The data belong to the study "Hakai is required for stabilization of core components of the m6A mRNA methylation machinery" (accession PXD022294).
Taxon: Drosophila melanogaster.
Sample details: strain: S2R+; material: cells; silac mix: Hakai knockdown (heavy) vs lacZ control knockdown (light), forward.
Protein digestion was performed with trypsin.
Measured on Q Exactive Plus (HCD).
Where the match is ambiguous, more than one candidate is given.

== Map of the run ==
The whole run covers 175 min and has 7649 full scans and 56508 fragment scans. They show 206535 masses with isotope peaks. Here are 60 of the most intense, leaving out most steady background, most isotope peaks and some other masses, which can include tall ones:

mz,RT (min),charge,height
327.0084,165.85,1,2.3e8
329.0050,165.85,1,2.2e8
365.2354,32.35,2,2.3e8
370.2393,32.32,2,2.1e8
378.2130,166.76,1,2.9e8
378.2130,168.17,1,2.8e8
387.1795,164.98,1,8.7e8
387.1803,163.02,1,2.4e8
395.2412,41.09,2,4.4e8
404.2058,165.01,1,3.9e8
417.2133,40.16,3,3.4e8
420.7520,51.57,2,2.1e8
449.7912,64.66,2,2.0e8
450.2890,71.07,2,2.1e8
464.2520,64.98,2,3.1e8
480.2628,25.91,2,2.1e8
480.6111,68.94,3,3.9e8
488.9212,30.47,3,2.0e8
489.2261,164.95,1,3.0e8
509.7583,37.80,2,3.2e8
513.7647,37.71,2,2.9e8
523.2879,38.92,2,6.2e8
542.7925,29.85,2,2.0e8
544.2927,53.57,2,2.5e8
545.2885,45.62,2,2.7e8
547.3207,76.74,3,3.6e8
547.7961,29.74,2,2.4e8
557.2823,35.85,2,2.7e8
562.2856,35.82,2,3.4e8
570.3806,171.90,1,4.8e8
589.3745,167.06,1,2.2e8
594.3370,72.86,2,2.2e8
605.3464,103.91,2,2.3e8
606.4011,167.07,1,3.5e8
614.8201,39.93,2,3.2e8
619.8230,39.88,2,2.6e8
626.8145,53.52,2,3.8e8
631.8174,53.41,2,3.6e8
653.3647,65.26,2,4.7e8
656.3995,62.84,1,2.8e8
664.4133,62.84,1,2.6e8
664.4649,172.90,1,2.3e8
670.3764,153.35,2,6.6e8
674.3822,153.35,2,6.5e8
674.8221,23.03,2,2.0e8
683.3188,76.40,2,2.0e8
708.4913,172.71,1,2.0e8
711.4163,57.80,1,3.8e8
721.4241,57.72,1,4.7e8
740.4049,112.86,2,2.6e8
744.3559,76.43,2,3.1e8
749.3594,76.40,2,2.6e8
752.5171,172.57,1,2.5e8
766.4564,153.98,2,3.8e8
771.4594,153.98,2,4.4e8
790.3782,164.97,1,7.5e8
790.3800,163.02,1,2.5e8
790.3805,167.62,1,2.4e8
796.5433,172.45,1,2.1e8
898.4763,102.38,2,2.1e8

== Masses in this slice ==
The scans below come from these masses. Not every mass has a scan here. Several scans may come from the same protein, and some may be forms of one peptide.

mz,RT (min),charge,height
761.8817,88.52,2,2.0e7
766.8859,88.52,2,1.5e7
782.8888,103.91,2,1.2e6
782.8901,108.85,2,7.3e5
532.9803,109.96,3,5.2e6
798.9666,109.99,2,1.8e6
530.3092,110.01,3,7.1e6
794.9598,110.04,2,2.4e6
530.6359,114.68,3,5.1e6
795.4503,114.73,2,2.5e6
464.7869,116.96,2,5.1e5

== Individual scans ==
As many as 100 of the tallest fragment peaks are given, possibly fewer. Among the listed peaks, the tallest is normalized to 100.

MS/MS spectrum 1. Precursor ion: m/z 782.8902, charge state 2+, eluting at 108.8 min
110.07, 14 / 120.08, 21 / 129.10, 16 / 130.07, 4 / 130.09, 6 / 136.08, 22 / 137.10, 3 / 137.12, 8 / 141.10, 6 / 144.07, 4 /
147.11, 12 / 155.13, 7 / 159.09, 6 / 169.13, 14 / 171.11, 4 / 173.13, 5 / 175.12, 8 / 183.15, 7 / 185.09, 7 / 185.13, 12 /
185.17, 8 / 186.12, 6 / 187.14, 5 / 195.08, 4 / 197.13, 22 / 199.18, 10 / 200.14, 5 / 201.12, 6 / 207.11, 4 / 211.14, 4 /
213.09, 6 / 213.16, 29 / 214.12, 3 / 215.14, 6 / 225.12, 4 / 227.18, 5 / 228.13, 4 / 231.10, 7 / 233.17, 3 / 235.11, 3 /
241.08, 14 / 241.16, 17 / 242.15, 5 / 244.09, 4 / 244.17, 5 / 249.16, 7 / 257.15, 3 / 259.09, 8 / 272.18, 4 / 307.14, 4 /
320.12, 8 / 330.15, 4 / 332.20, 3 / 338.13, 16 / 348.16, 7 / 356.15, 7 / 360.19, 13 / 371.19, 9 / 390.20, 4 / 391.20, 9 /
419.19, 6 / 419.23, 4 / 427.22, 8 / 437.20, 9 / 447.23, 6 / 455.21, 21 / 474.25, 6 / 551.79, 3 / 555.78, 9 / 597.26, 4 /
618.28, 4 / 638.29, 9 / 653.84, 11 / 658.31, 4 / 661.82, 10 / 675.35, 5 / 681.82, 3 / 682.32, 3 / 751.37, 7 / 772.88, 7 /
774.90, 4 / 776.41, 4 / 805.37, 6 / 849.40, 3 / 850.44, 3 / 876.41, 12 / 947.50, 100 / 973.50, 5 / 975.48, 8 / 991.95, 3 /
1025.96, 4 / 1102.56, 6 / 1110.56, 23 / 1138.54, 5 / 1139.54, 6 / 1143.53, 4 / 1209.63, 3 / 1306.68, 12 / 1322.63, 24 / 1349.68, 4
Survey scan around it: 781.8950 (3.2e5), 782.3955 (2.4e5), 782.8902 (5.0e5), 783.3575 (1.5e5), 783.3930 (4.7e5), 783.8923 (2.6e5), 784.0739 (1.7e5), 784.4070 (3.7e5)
Interpretation: [+42.0106]-ESPVYPVIYDANR
Probability correct: 80%
Also possible: another sequence or form, probability 20%
Assigned peaks:
136.08: Y immonium
144.07: a1
175.12: y1
231.10: a2
241.08: b2-H2O
259.09: b2
338.13: b3-H2O
356.15: b3
360.19: int PVY
427.22: a4
437.20: b4-H2O
447.23: int SPVY
455.21: b4
474.25: y8++
555.78: y9++
618.28: b5
638.29: y5
653.84: y11++
751.37: y6
850.44: y7
947.50: y8
1110.56: y9
1209.63: y10
1306.68: y11

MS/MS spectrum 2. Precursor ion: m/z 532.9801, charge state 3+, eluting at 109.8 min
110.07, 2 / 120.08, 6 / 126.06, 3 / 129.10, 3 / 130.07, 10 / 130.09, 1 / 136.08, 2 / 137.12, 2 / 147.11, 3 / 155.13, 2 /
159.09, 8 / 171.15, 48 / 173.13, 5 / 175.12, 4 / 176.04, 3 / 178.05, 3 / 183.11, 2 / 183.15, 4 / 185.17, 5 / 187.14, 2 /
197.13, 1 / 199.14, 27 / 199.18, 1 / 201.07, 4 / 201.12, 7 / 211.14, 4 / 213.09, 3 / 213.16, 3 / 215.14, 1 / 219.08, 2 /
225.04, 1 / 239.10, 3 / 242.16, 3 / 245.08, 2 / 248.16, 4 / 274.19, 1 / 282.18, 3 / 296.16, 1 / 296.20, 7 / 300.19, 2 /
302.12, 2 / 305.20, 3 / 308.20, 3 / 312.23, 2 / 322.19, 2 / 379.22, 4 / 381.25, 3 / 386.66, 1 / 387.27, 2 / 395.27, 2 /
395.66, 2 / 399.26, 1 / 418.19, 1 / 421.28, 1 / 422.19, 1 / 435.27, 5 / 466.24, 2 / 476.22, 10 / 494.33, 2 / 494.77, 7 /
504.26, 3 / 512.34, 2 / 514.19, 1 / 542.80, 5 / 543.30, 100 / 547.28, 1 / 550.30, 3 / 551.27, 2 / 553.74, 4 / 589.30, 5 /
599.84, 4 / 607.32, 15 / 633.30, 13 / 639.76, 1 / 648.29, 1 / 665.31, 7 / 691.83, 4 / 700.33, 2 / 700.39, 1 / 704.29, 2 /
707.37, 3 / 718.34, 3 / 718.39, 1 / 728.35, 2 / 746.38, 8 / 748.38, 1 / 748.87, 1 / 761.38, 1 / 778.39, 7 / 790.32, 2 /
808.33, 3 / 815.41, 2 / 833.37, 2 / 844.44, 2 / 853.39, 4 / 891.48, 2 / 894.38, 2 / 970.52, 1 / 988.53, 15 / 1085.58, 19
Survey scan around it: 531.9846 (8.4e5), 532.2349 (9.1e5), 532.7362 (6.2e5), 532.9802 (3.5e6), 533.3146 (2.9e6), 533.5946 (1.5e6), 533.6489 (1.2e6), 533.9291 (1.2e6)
Interpretation: VVLSLPPIINGDHSK[+8.0142]
Probability correct: 99%
Assigned peaks:
110.07: H immonium
137.12: y1-H2O
155.13: y1
171.15: a2
173.13: int LS-CO
183.11: int LS-H2O
183.15: int LP-CO
185.17: int VL-CO
199.14: b2
201.12: int LS
211.14: int LP
213.16: int VL
242.16: y2
282.18: int VLS-H2O
300.19: int VLS
308.20: int LPP
312.23: b3
379.22: y3
381.25: b4-H2O
399.26: b4
421.28: int LPPI
494.33: b5-H2O
494.77: y9++
512.34: b5
543.30: y10++
551.27: y5
599.84: y11++
648.29: y6-NH3
665.31: y6
778.39: y7
891.48: y8
970.52: y9-H2O
988.53: y9
1085.58: y10

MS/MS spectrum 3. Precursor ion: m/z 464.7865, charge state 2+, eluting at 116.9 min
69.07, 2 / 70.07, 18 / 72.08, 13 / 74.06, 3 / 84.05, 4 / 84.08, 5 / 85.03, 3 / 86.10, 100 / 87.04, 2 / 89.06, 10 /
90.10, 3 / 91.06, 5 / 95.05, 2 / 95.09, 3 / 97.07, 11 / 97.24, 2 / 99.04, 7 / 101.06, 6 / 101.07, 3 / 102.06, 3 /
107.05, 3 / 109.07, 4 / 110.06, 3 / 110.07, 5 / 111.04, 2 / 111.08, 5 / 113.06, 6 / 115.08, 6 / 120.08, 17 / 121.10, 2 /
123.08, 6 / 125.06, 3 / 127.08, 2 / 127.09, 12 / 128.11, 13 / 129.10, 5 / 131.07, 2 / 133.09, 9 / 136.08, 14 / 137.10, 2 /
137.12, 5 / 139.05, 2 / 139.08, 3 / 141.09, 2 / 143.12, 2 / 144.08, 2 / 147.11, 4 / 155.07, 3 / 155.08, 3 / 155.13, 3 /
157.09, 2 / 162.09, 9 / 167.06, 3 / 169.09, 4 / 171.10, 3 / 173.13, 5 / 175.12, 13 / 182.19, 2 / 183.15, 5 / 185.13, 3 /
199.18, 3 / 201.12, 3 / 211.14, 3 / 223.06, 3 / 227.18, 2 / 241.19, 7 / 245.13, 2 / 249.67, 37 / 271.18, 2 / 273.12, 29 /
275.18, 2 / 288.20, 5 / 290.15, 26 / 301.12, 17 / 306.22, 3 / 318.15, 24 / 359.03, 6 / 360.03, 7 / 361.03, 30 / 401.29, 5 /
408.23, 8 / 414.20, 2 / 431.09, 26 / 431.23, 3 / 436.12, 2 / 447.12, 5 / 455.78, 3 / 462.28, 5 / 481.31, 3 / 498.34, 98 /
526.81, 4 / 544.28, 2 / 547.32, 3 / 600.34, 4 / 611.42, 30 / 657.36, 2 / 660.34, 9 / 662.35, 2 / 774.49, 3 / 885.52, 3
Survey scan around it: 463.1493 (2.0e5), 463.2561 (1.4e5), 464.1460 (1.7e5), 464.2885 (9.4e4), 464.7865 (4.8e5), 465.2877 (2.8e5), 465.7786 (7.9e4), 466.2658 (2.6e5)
Interpretation: [+26.0157]-QYLPIIR
Probability correct: 85%
Also possible: another sequence or form, probability 15%
Assigned peaks:
70.07: P immonium
84.05: Q-NH3 immonium
86.10: L/I immonium
101.07: Q immonium
127.09: a1
136.08: Y immonium
155.08: b1
175.12: y1
183.15: int LP-CO
199.18: int II-CO
211.14: int LP
227.18: int II
249.67: y4++
271.18: y2-NH3
288.20: y2
290.15: a2
301.12: b2-NH3
306.22: y5++
318.15: b2
401.29: y3
414.20: b3-NH3
431.23: b3
455.78: prec-H2O++
481.31: y4-NH3
498.34: y4
611.42: y5
774.49: y6

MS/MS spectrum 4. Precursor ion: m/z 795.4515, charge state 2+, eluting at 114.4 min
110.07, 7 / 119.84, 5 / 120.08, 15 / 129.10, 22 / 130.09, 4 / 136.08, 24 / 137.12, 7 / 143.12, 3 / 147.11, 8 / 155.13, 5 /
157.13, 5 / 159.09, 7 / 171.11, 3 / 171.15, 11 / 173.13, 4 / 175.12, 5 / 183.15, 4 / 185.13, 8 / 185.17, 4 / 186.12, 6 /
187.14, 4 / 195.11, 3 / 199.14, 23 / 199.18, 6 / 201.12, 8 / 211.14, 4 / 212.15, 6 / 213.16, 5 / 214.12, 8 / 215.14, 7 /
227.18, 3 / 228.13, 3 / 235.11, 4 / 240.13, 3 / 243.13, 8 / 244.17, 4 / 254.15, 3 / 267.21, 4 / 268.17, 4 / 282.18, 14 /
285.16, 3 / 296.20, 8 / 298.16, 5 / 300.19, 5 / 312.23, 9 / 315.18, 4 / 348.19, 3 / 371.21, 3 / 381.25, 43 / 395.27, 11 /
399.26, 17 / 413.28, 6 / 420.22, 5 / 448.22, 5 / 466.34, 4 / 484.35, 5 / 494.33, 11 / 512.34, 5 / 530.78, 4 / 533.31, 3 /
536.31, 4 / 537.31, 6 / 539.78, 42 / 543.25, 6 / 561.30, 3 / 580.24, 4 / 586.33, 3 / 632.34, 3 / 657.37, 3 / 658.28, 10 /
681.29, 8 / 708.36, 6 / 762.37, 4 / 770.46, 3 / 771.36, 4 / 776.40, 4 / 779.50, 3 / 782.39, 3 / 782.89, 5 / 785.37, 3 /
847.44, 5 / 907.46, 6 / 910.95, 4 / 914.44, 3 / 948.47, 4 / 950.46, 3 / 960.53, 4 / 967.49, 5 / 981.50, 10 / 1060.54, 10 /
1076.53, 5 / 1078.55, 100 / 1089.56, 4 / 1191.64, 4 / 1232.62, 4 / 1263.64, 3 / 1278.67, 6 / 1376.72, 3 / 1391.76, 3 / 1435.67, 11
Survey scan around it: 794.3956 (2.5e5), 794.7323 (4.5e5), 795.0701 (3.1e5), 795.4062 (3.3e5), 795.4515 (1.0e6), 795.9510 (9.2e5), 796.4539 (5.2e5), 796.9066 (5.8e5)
Against scan 2, the neutral mass is about 7.03 Da lighter. The peaks in common include that scan's b2, b3, b4 and b5. Moved by the same mass, divided by the ion's charge: scan 2's y6 to 658.28, y7 to 771.36, y9 to 981.50, y10 to 1078.55, y10++ to 539.78.
Interpretation: VVLSLPPIIN[+0.9840]GDHSK
Probability correct: 99%
Assigned peaks:
110.07: H immonium
129.10: y1-H2O
130.09: y1-NH3
147.11: y1
171.15: a2
173.13: int LS-CO
183.15: int LP-CO
185.17: int VL-CO
195.11: int PP
199.14: b2
199.18: int II-CO
201.12: int LS
211.14: int LP
213.16: int VL
227.18: int II
282.18: int VLS-H2O
300.19: int VLS
312.23: b3
371.21: y3
381.25: b4-H2O
399.26: b4
413.28: int VLSL
484.35: a5
494.33: b5-H2O
512.34: b5
530.78: y10-H2O++
536.31: int PPIIN[+0.9840]
539.78: y10++
543.25: y5
658.28: y6
771.36: y7
981.50: y9
1060.54: y10-H2O
1078.55: y10
1191.64: y11
1278.67: y12
1391.76: y13

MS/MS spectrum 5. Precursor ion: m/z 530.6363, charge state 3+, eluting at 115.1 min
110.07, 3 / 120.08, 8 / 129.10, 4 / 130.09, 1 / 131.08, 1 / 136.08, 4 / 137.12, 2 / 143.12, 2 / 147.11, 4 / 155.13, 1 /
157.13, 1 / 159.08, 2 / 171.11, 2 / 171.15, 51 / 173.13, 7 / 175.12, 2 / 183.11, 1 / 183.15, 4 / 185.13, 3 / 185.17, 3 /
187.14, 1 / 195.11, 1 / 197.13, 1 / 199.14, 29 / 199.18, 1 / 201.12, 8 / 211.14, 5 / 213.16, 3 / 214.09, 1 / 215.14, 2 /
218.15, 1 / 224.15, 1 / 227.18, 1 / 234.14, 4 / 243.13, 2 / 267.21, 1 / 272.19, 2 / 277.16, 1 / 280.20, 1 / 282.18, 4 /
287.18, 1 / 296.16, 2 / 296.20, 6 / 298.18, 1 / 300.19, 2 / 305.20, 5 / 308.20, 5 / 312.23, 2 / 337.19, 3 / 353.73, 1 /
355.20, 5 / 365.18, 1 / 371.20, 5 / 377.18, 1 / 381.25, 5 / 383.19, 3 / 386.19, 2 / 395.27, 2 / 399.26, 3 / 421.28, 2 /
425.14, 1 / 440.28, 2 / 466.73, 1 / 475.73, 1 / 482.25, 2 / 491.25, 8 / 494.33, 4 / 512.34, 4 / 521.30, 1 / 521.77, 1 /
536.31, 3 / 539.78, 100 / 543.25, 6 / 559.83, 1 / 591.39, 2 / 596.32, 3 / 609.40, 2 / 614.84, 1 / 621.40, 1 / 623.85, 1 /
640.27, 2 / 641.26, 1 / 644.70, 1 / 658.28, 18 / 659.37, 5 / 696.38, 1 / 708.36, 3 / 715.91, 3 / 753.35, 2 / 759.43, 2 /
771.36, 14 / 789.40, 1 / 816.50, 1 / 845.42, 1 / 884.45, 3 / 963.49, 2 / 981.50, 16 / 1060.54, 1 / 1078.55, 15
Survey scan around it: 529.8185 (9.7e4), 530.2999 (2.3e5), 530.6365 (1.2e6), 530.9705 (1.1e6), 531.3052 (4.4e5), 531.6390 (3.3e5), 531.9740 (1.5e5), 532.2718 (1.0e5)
The same neutral mass as scan 4, at another charge. Shared peaks include that scan's y1, y3, y5, y6, y7, y9, y10 and y10++.
Interpretation: VVLSLPPIIN[+0.9840]GDHSK
Probability correct: 99%
Assigned peaks:
110.07: H immonium
129.10: y1-H2O
130.09: y1-NH3
147.11: y1
171.15: a2
173.13: int LS-CO
183.11: int LS-H2O
183.15: int LP-CO
185.17: int VL-CO
195.11: int PP
199.14: b2
199.18: int II-CO
201.12: int LS
211.14: int LP
213.16: int VL
227.18: int II
234.14: y2
282.18: int VLS-H2O
298.18: int SLP
300.19: int VLS
308.20: int LPP
312.23: b3
371.20: y3
377.18: y7-H2O++
381.25: b4-H2O
386.19: y7++
399.26: b4
421.28: int LPPI
425.14: int N[+0.9840]GDH
482.25: y9-H2O++
491.25: y9++
494.33: b5-H2O
512.34: b5
536.31: int PPIIN[+0.9840]
539.78: y10++
543.25: y5
591.39: b6-H2O
596.32: y11++
609.40: b6
640.27: y6-H2O
641.26: y6-NH3
658.28: y6
696.38: y13++
753.35: y7-H2O
771.36: y7
884.45: y8
963.49: y9-H2O
981.50: y9
1060.54: y10-H2O
1078.55: y10

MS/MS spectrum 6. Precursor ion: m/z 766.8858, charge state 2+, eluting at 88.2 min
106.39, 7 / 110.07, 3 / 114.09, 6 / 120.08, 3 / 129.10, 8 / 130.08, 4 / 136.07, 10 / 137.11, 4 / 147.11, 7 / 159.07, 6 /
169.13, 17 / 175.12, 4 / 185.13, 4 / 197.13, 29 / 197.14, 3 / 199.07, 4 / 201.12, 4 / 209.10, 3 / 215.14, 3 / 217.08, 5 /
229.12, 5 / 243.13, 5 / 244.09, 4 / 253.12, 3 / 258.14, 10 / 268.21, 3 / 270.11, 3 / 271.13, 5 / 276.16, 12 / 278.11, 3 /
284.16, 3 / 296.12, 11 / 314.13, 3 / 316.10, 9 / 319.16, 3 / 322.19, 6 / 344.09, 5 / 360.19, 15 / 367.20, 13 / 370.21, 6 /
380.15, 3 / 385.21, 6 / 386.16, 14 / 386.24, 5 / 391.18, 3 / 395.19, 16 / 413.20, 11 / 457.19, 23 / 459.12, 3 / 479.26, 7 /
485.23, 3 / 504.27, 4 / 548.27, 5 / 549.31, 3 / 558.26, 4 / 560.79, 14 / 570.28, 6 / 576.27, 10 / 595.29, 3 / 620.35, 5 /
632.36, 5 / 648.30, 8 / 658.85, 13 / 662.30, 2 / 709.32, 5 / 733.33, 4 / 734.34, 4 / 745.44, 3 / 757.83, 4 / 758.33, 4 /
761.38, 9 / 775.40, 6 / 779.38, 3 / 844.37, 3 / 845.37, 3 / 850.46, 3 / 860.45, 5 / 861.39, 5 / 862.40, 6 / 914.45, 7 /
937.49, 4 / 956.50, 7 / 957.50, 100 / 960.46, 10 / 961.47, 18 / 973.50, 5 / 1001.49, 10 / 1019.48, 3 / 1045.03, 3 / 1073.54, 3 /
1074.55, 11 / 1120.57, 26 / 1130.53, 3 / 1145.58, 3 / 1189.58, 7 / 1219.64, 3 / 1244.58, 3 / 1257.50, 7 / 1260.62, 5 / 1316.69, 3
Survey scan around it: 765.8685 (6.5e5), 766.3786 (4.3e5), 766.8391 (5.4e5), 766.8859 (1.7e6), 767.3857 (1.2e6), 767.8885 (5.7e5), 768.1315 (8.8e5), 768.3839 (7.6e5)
Interpretation: ESPVYPVIYDANR[+10.0083]
Probability correct: 99%
Assigned peaks:
136.07: Y immonium
185.13: y1
199.07: b2-H2O
217.08: b2
284.16: int SPV
296.12: b3-H2O
314.13: b3
360.19: int PVY
370.21: y3
385.21: a4
395.19: b4-H2O
413.20: b4
479.26: y8++
485.23: y4
548.27: a5
558.26: b5-H2O
560.79: y9++
576.27: b5
648.30: y5
658.85: y11++
761.38: y6
860.45: y7
957.50: y8
1120.57: y9
1219.64: y10
1316.69: y11

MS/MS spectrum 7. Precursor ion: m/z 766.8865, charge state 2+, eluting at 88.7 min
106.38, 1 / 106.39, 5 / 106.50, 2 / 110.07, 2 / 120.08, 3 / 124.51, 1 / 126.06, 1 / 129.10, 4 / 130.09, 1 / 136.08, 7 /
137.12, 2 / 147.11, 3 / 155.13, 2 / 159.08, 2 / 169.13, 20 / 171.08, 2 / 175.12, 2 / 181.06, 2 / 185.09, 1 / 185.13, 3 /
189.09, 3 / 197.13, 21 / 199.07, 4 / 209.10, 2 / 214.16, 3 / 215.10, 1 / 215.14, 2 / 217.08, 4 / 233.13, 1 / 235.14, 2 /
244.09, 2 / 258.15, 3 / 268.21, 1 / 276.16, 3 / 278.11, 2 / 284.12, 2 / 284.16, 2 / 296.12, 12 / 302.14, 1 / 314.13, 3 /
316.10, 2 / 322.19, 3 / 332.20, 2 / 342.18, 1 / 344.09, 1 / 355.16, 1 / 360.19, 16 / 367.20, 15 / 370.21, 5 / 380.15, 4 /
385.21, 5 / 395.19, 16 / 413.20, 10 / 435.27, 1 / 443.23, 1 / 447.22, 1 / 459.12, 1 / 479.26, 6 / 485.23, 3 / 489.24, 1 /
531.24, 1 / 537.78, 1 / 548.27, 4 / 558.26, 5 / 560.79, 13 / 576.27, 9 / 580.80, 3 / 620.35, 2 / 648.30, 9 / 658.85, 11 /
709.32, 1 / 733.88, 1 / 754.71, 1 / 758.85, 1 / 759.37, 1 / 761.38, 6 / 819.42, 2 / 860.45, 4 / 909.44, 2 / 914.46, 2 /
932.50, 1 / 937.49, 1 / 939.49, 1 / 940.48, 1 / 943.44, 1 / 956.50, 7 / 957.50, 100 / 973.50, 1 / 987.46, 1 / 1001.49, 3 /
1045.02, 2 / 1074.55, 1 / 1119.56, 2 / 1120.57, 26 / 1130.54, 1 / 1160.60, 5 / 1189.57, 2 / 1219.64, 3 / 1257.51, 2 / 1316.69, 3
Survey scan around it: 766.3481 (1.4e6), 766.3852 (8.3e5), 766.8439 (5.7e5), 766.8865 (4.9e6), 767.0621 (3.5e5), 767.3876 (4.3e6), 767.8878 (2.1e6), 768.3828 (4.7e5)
The same precursor as scan 6 and at about the same time. Shared peaks include scan 6's y7, y8, y8++, y9, y9++, y10, y11 and y11++.
Interpretation: ESPVYPVIYDANR[+10.0083]
Probability correct: 99%
Assigned peaks:
136.08: Y immonium
169.13: int PV-CO
185.09: int SP
185.13: y1
189.09: a2
197.13: int PV
199.07: b2-H2O
217.08: b2
284.16: int SPV
296.12: b3-H2O
314.13: b3
360.19: int PVY
370.21: y3
385.21: a4
395.19: b4-H2O
413.20: b4
447.22: int SPVY
479.26: y8++
485.23: y4
548.27: a5
558.26: b5-H2O
560.79: y9++
576.27: b5
648.30: y5
658.85: y11++
761.38: y6
860.45: y7
939.49: y8-H2O
940.48: y8-NH3
957.50: y8
1120.57: y9
1219.64: y10
1316.69: y11

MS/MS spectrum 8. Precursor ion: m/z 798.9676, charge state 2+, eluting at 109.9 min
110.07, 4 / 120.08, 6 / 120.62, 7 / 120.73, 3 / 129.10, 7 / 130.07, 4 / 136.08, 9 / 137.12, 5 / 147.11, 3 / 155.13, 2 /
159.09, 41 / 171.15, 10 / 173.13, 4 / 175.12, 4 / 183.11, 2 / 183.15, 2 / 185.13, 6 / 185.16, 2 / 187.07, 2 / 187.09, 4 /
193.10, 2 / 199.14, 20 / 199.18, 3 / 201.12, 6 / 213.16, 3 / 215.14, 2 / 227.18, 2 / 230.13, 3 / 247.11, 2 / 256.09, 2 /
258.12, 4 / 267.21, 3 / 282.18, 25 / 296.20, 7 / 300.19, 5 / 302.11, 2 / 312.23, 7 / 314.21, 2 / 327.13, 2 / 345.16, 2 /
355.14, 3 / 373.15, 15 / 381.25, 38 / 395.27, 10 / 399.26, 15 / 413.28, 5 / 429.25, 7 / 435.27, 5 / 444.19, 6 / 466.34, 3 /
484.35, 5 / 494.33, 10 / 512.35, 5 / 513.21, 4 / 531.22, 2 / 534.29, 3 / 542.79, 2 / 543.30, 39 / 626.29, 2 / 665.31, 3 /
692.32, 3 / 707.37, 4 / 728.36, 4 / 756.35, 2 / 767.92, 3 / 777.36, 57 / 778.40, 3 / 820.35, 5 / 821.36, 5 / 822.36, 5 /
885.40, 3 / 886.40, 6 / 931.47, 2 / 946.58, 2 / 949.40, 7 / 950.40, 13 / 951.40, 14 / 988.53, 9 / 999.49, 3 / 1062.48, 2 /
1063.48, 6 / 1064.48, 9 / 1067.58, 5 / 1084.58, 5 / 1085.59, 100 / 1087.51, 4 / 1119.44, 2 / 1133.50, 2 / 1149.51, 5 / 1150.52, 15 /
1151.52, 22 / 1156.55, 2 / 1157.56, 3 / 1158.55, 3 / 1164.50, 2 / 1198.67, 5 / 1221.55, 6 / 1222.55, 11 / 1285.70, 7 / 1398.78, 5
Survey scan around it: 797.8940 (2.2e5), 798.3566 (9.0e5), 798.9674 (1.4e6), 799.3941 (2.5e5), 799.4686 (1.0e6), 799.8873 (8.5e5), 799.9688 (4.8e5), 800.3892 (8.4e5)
The same neutral mass as scan 2, at another charge and at about the same time. Recurring here: scan 2's b4, b5, y1, y6, y7, y9, y10 and y10++.
Interpretation: VVLSLPPIINGDHSK[+8.0142]
Probability correct: 99%
Assigned peaks:
110.07: H immonium
137.12: y1-H2O
155.13: y1
171.15: a2
199.14: b2
282.18: int VLS-H2O
296.20: int LSL-H2O
300.19: int VLS
312.23: b3
314.21: int LSL
381.25: b4-H2O
399.26: b4
413.28: int VLSL
484.35: a5
494.33: b5-H2O
512.35: b5
534.29: y10-H2O++
543.30: y10++
665.31: y6
778.40: y7
988.53: y9
1067.58: y10-H2O
1085.59: y10
1198.67: y11
1285.70: y12
1398.78: y13

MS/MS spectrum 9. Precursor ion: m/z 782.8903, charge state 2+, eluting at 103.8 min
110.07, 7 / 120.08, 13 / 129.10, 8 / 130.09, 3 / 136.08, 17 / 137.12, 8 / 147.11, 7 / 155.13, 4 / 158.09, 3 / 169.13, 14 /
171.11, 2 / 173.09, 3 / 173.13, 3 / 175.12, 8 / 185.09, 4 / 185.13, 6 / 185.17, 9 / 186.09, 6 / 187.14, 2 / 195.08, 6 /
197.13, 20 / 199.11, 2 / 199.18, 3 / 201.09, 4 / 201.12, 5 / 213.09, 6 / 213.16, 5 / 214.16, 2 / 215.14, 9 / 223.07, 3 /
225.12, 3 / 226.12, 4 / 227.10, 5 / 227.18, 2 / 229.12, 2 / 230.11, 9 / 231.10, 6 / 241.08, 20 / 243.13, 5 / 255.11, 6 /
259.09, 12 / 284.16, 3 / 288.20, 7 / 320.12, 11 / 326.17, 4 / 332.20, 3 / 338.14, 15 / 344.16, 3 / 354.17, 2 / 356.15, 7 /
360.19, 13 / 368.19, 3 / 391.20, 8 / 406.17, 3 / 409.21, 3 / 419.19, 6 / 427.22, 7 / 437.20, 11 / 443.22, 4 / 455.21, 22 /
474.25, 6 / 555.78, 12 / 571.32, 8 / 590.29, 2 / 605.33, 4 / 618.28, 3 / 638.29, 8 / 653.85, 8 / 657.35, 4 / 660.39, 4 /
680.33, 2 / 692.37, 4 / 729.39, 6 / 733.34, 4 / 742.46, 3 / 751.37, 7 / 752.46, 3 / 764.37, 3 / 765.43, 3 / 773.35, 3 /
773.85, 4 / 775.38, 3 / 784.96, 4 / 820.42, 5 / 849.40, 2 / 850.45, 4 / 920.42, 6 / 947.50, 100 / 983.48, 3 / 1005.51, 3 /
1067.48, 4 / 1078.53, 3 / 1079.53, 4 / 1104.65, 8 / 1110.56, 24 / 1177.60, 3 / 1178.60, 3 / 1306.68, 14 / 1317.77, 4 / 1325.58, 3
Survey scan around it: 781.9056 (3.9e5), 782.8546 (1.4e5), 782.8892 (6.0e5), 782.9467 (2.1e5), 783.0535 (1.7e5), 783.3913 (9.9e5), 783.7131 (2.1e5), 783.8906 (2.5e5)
Interpretation: [+42.0106]-ESPVYPVIYDANR
Probability correct: 85%
Also possible: another sequence or form, probability 15%
Assigned peaks:
136.08: Y immonium
158.09: y1-NH3
169.13: int PV-CO
175.12: y1
185.09: int SP
185.17: int VI-CO
186.09: int AN
197.13: int PV
213.16: int VI
231.10: a2
241.08: b2-H2O
259.09: b2
284.16: int SPV
338.14: b3-H2O
356.15: b3
360.19: int PVY
427.22: a4
437.20: b4-H2O
455.21: b4
474.25: y8++
555.78: y9++
590.29: a5
618.28: b5
638.29: y5
653.85: y11++
751.37: y6
850.45: y7
947.50: y8
1110.56: y9
1306.68: y11

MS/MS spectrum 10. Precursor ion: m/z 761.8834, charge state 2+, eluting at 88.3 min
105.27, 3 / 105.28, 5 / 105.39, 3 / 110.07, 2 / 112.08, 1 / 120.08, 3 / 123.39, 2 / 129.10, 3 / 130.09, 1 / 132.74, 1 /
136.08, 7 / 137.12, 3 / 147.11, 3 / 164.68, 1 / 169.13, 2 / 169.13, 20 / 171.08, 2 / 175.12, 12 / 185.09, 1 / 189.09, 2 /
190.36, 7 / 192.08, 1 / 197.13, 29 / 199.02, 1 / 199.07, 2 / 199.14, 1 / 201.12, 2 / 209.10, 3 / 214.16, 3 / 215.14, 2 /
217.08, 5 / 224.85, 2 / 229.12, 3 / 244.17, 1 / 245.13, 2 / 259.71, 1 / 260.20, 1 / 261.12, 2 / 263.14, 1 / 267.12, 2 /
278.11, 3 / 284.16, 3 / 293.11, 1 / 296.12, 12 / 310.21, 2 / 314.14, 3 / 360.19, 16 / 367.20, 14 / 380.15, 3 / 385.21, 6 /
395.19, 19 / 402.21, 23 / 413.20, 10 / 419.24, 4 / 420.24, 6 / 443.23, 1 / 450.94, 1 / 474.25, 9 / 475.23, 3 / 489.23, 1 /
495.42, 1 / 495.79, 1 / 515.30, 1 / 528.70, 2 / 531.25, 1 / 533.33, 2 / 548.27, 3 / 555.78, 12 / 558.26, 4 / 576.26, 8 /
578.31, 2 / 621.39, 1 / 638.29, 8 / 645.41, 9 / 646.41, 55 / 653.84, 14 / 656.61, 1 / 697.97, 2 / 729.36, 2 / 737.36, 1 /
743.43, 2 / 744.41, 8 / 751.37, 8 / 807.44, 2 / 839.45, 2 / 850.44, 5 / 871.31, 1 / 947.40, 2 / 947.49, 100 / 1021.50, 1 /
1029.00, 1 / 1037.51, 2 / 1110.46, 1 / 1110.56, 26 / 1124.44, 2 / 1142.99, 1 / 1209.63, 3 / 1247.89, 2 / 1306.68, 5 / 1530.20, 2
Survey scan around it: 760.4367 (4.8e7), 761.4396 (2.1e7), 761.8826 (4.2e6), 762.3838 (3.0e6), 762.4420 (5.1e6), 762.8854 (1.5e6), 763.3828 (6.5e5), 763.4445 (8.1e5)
Compared with scan 6, this peptide measures about 10.00 Da lighter. Shared peaks include scan 6's b2, b3, b4 and b5. Shifted by that mass: that scan's y1 to 175.12, y4 to 475.23, y5 to 638.29, y6 to 751.37, y7 to 850.44.
Interpretation: ESPVYPVIYDANR
Probability correct: 99%
Assigned peaks:
136.08: Y immonium
169.13: int PV-CO
175.12: y1
185.09: int SP
189.09: a2
197.13: int PV
199.07: b2-H2O
217.08: b2
261.12: int YP
263.14: int VY
284.16: int SPV
296.12: b3-H2O
310.21: int PVI
314.14: b3
360.19: int PVY
385.21: a4
395.19: b4-H2O
413.20: b4
474.25: y8++
475.23: y4
548.27: a5
555.78: y9++
558.26: b5-H2O
576.26: b5
638.29: y5
653.84: y11++
751.37: y6
850.44: y7
947.49: y8
1110.56: y9
1209.63: y10
1306.68: y11

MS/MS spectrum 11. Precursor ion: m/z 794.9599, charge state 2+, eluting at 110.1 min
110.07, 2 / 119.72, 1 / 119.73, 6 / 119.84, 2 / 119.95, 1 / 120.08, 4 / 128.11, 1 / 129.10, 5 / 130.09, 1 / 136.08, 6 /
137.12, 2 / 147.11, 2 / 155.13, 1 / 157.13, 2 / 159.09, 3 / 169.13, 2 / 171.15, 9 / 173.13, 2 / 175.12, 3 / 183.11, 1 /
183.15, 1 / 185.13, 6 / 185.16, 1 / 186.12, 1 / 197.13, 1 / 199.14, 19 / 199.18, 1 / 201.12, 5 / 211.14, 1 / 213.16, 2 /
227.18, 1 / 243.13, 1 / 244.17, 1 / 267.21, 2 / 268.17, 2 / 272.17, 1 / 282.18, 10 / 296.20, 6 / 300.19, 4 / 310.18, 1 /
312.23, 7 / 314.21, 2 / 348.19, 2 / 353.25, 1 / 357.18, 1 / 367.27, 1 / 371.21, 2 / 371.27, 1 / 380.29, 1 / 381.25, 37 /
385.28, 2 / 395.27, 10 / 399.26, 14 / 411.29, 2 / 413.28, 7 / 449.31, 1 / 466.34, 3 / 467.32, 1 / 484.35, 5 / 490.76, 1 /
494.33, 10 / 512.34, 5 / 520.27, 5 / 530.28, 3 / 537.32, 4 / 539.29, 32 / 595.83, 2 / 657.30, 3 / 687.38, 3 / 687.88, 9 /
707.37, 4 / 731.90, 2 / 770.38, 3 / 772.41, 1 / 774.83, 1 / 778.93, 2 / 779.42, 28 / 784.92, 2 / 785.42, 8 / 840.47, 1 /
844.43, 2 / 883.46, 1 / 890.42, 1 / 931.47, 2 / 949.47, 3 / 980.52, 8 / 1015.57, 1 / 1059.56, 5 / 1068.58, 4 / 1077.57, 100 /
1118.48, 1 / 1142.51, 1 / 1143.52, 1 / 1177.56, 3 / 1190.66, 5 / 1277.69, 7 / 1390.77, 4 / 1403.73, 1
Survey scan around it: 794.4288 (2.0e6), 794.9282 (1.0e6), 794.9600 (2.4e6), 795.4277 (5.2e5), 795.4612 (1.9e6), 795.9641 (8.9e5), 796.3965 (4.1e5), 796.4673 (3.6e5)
Relative to scan 5, the neutral mass is about 0.98 Da lighter. The peaks in common include scan 5's b2, b3, b4, b5, y1 and y3. Moved by the same mass, divided by the ion's charge: that scan's y6 to 657.30, y7 to 770.38, y8 to 883.46, y9 to 980.52, y9++ to 490.76.
Interpretation: VVLSLPPIINGDHSK
Probability correct: 99%
Assigned peaks:
110.07: H immonium
129.10: y1-H2O
130.09: y1-NH3
147.11: y1
171.15: a2
173.13: int LS-CO
183.11: int LS-H2O
183.15: int LP-CO
185.16: int VL-CO
199.14: b2
199.18: int II-CO
201.12: int LS
211.14: int LP
213.16: int VL
227.18: int II
282.18: int VLS-H2O
296.20: int LSL-H2O
300.19: int VLS
312.23: b3
314.21: int LSL
371.21: y3
371.27: a4
381.25: b4-H2O
399.26: b4
413.28: int VLSL
484.35: a5
490.76: y9++
494.33: b5-H2O
512.34: b5
530.28: y10-H2O++
539.29: y10++
595.83: y11++
657.30: y6
687.38: y13-NH3++
770.38: y7
883.46: y8
980.52: y9
1059.56: y10-H2O
1077.57: y10
1190.66: y11
1277.69: y12
1390.77: y13

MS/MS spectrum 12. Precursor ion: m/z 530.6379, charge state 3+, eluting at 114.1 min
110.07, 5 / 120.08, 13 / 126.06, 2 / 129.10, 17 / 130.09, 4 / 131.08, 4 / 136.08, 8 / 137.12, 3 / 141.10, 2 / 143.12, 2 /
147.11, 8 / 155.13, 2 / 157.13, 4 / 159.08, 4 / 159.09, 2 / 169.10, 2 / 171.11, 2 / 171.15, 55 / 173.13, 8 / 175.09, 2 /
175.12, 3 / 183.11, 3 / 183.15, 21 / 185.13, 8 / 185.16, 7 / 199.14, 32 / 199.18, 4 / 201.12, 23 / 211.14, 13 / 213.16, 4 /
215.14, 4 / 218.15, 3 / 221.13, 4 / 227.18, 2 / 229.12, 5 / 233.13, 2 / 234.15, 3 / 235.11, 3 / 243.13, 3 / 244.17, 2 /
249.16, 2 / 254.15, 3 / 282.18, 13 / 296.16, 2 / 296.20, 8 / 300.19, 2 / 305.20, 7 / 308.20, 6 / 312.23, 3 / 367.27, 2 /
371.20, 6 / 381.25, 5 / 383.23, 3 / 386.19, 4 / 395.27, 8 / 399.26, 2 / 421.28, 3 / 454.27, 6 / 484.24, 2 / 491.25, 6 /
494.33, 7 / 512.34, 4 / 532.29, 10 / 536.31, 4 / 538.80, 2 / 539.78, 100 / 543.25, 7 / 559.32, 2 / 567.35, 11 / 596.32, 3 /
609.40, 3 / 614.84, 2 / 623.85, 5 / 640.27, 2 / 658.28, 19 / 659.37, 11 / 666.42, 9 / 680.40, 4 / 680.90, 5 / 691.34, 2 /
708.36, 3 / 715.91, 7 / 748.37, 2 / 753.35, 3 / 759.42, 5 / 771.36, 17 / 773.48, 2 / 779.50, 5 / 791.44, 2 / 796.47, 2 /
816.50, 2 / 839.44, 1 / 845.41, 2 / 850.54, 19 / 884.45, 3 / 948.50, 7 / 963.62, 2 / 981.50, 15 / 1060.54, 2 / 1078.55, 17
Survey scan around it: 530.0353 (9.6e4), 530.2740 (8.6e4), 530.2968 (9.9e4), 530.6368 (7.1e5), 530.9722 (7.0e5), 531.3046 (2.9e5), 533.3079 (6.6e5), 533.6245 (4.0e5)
The same neutral mass as scan 4, in a different charge state and at about the same time. The peaks in common include scan 4's y1, y3, y5, y6, y7, y9, y10 and y10++.
Interpretation: VVLSLPPIIN[+0.9840]GDHSK
Probability correct: 99%
Assigned peaks:
110.07: H immonium
129.10: y1-H2O
130.09: y1-NH3
147.11: y1
171.15: a2
173.13: int LS-CO
183.11: int LS-H2O
183.15: int LP-CO
185.16: int VL-CO
199.14: b2
199.18: int II-CO
201.12: int LS
211.14: int LP
213.16: int VL
227.18: int II
229.12: int IN[+0.9840]
234.15: y2
235.11: y4-NH3++
282.18: int VLS-H2O
300.19: int VLS
308.20: int LPP
312.23: b3
371.20: y3
381.25: b4-H2O
386.19: y7++
399.26: b4
421.28: int LPPI
491.25: y9++
494.33: b5-H2O
512.34: b5
536.31: int PPIIN[+0.9840]
539.78: y10++
543.25: y5
596.32: y11++
609.40: b6
640.27: y6-H2O
658.28: y6
753.35: y7-H2O
771.36: y7
884.45: y8
981.50: y9
1060.54: y10-H2O
1078.55: y10

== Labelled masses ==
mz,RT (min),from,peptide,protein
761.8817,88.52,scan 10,ESPVYPVIYDANR,beta-PheRS
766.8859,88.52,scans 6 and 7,ESPVYPVIYDANR[+10.0083],beta-PheRS
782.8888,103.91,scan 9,[+42.0106]-ESPVYPVIYDANR,beta-PheRS
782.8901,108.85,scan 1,[+42.0106]-ESPVYPVIYDANR (uncertain),"beta-PheRS, if the peptide is right"
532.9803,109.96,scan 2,VVLSLPPIINGDHSK[+8.0142],beta-PheRS
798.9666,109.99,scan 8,VVLSLPPIINGDHSK[+8.0142],beta-PheRS
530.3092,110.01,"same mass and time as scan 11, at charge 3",VVLSLPPIINGDHSK,beta-PheRS
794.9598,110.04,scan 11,VVLSLPPIINGDHSK,beta-PheRS
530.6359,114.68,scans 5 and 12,VVLSLPPIIN[+0.9840]GDHSK,beta-PheRS
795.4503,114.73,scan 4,VVLSLPPIIN[+0.9840]GDHSK,beta-PheRS
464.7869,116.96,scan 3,[+26.0157]-QYLPIIR,beta-PheRS

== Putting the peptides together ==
- Scans 2, 3, 4, 5, 6, 7, 8, 9, 10, 11 and 12: 3 peptides of Phenylalanine--tRNA ligase beta subunit (beta-PheRS, Q9VCA5). These scans cover residues 209-243 of its 589 residues. Scan 1 may belong here too.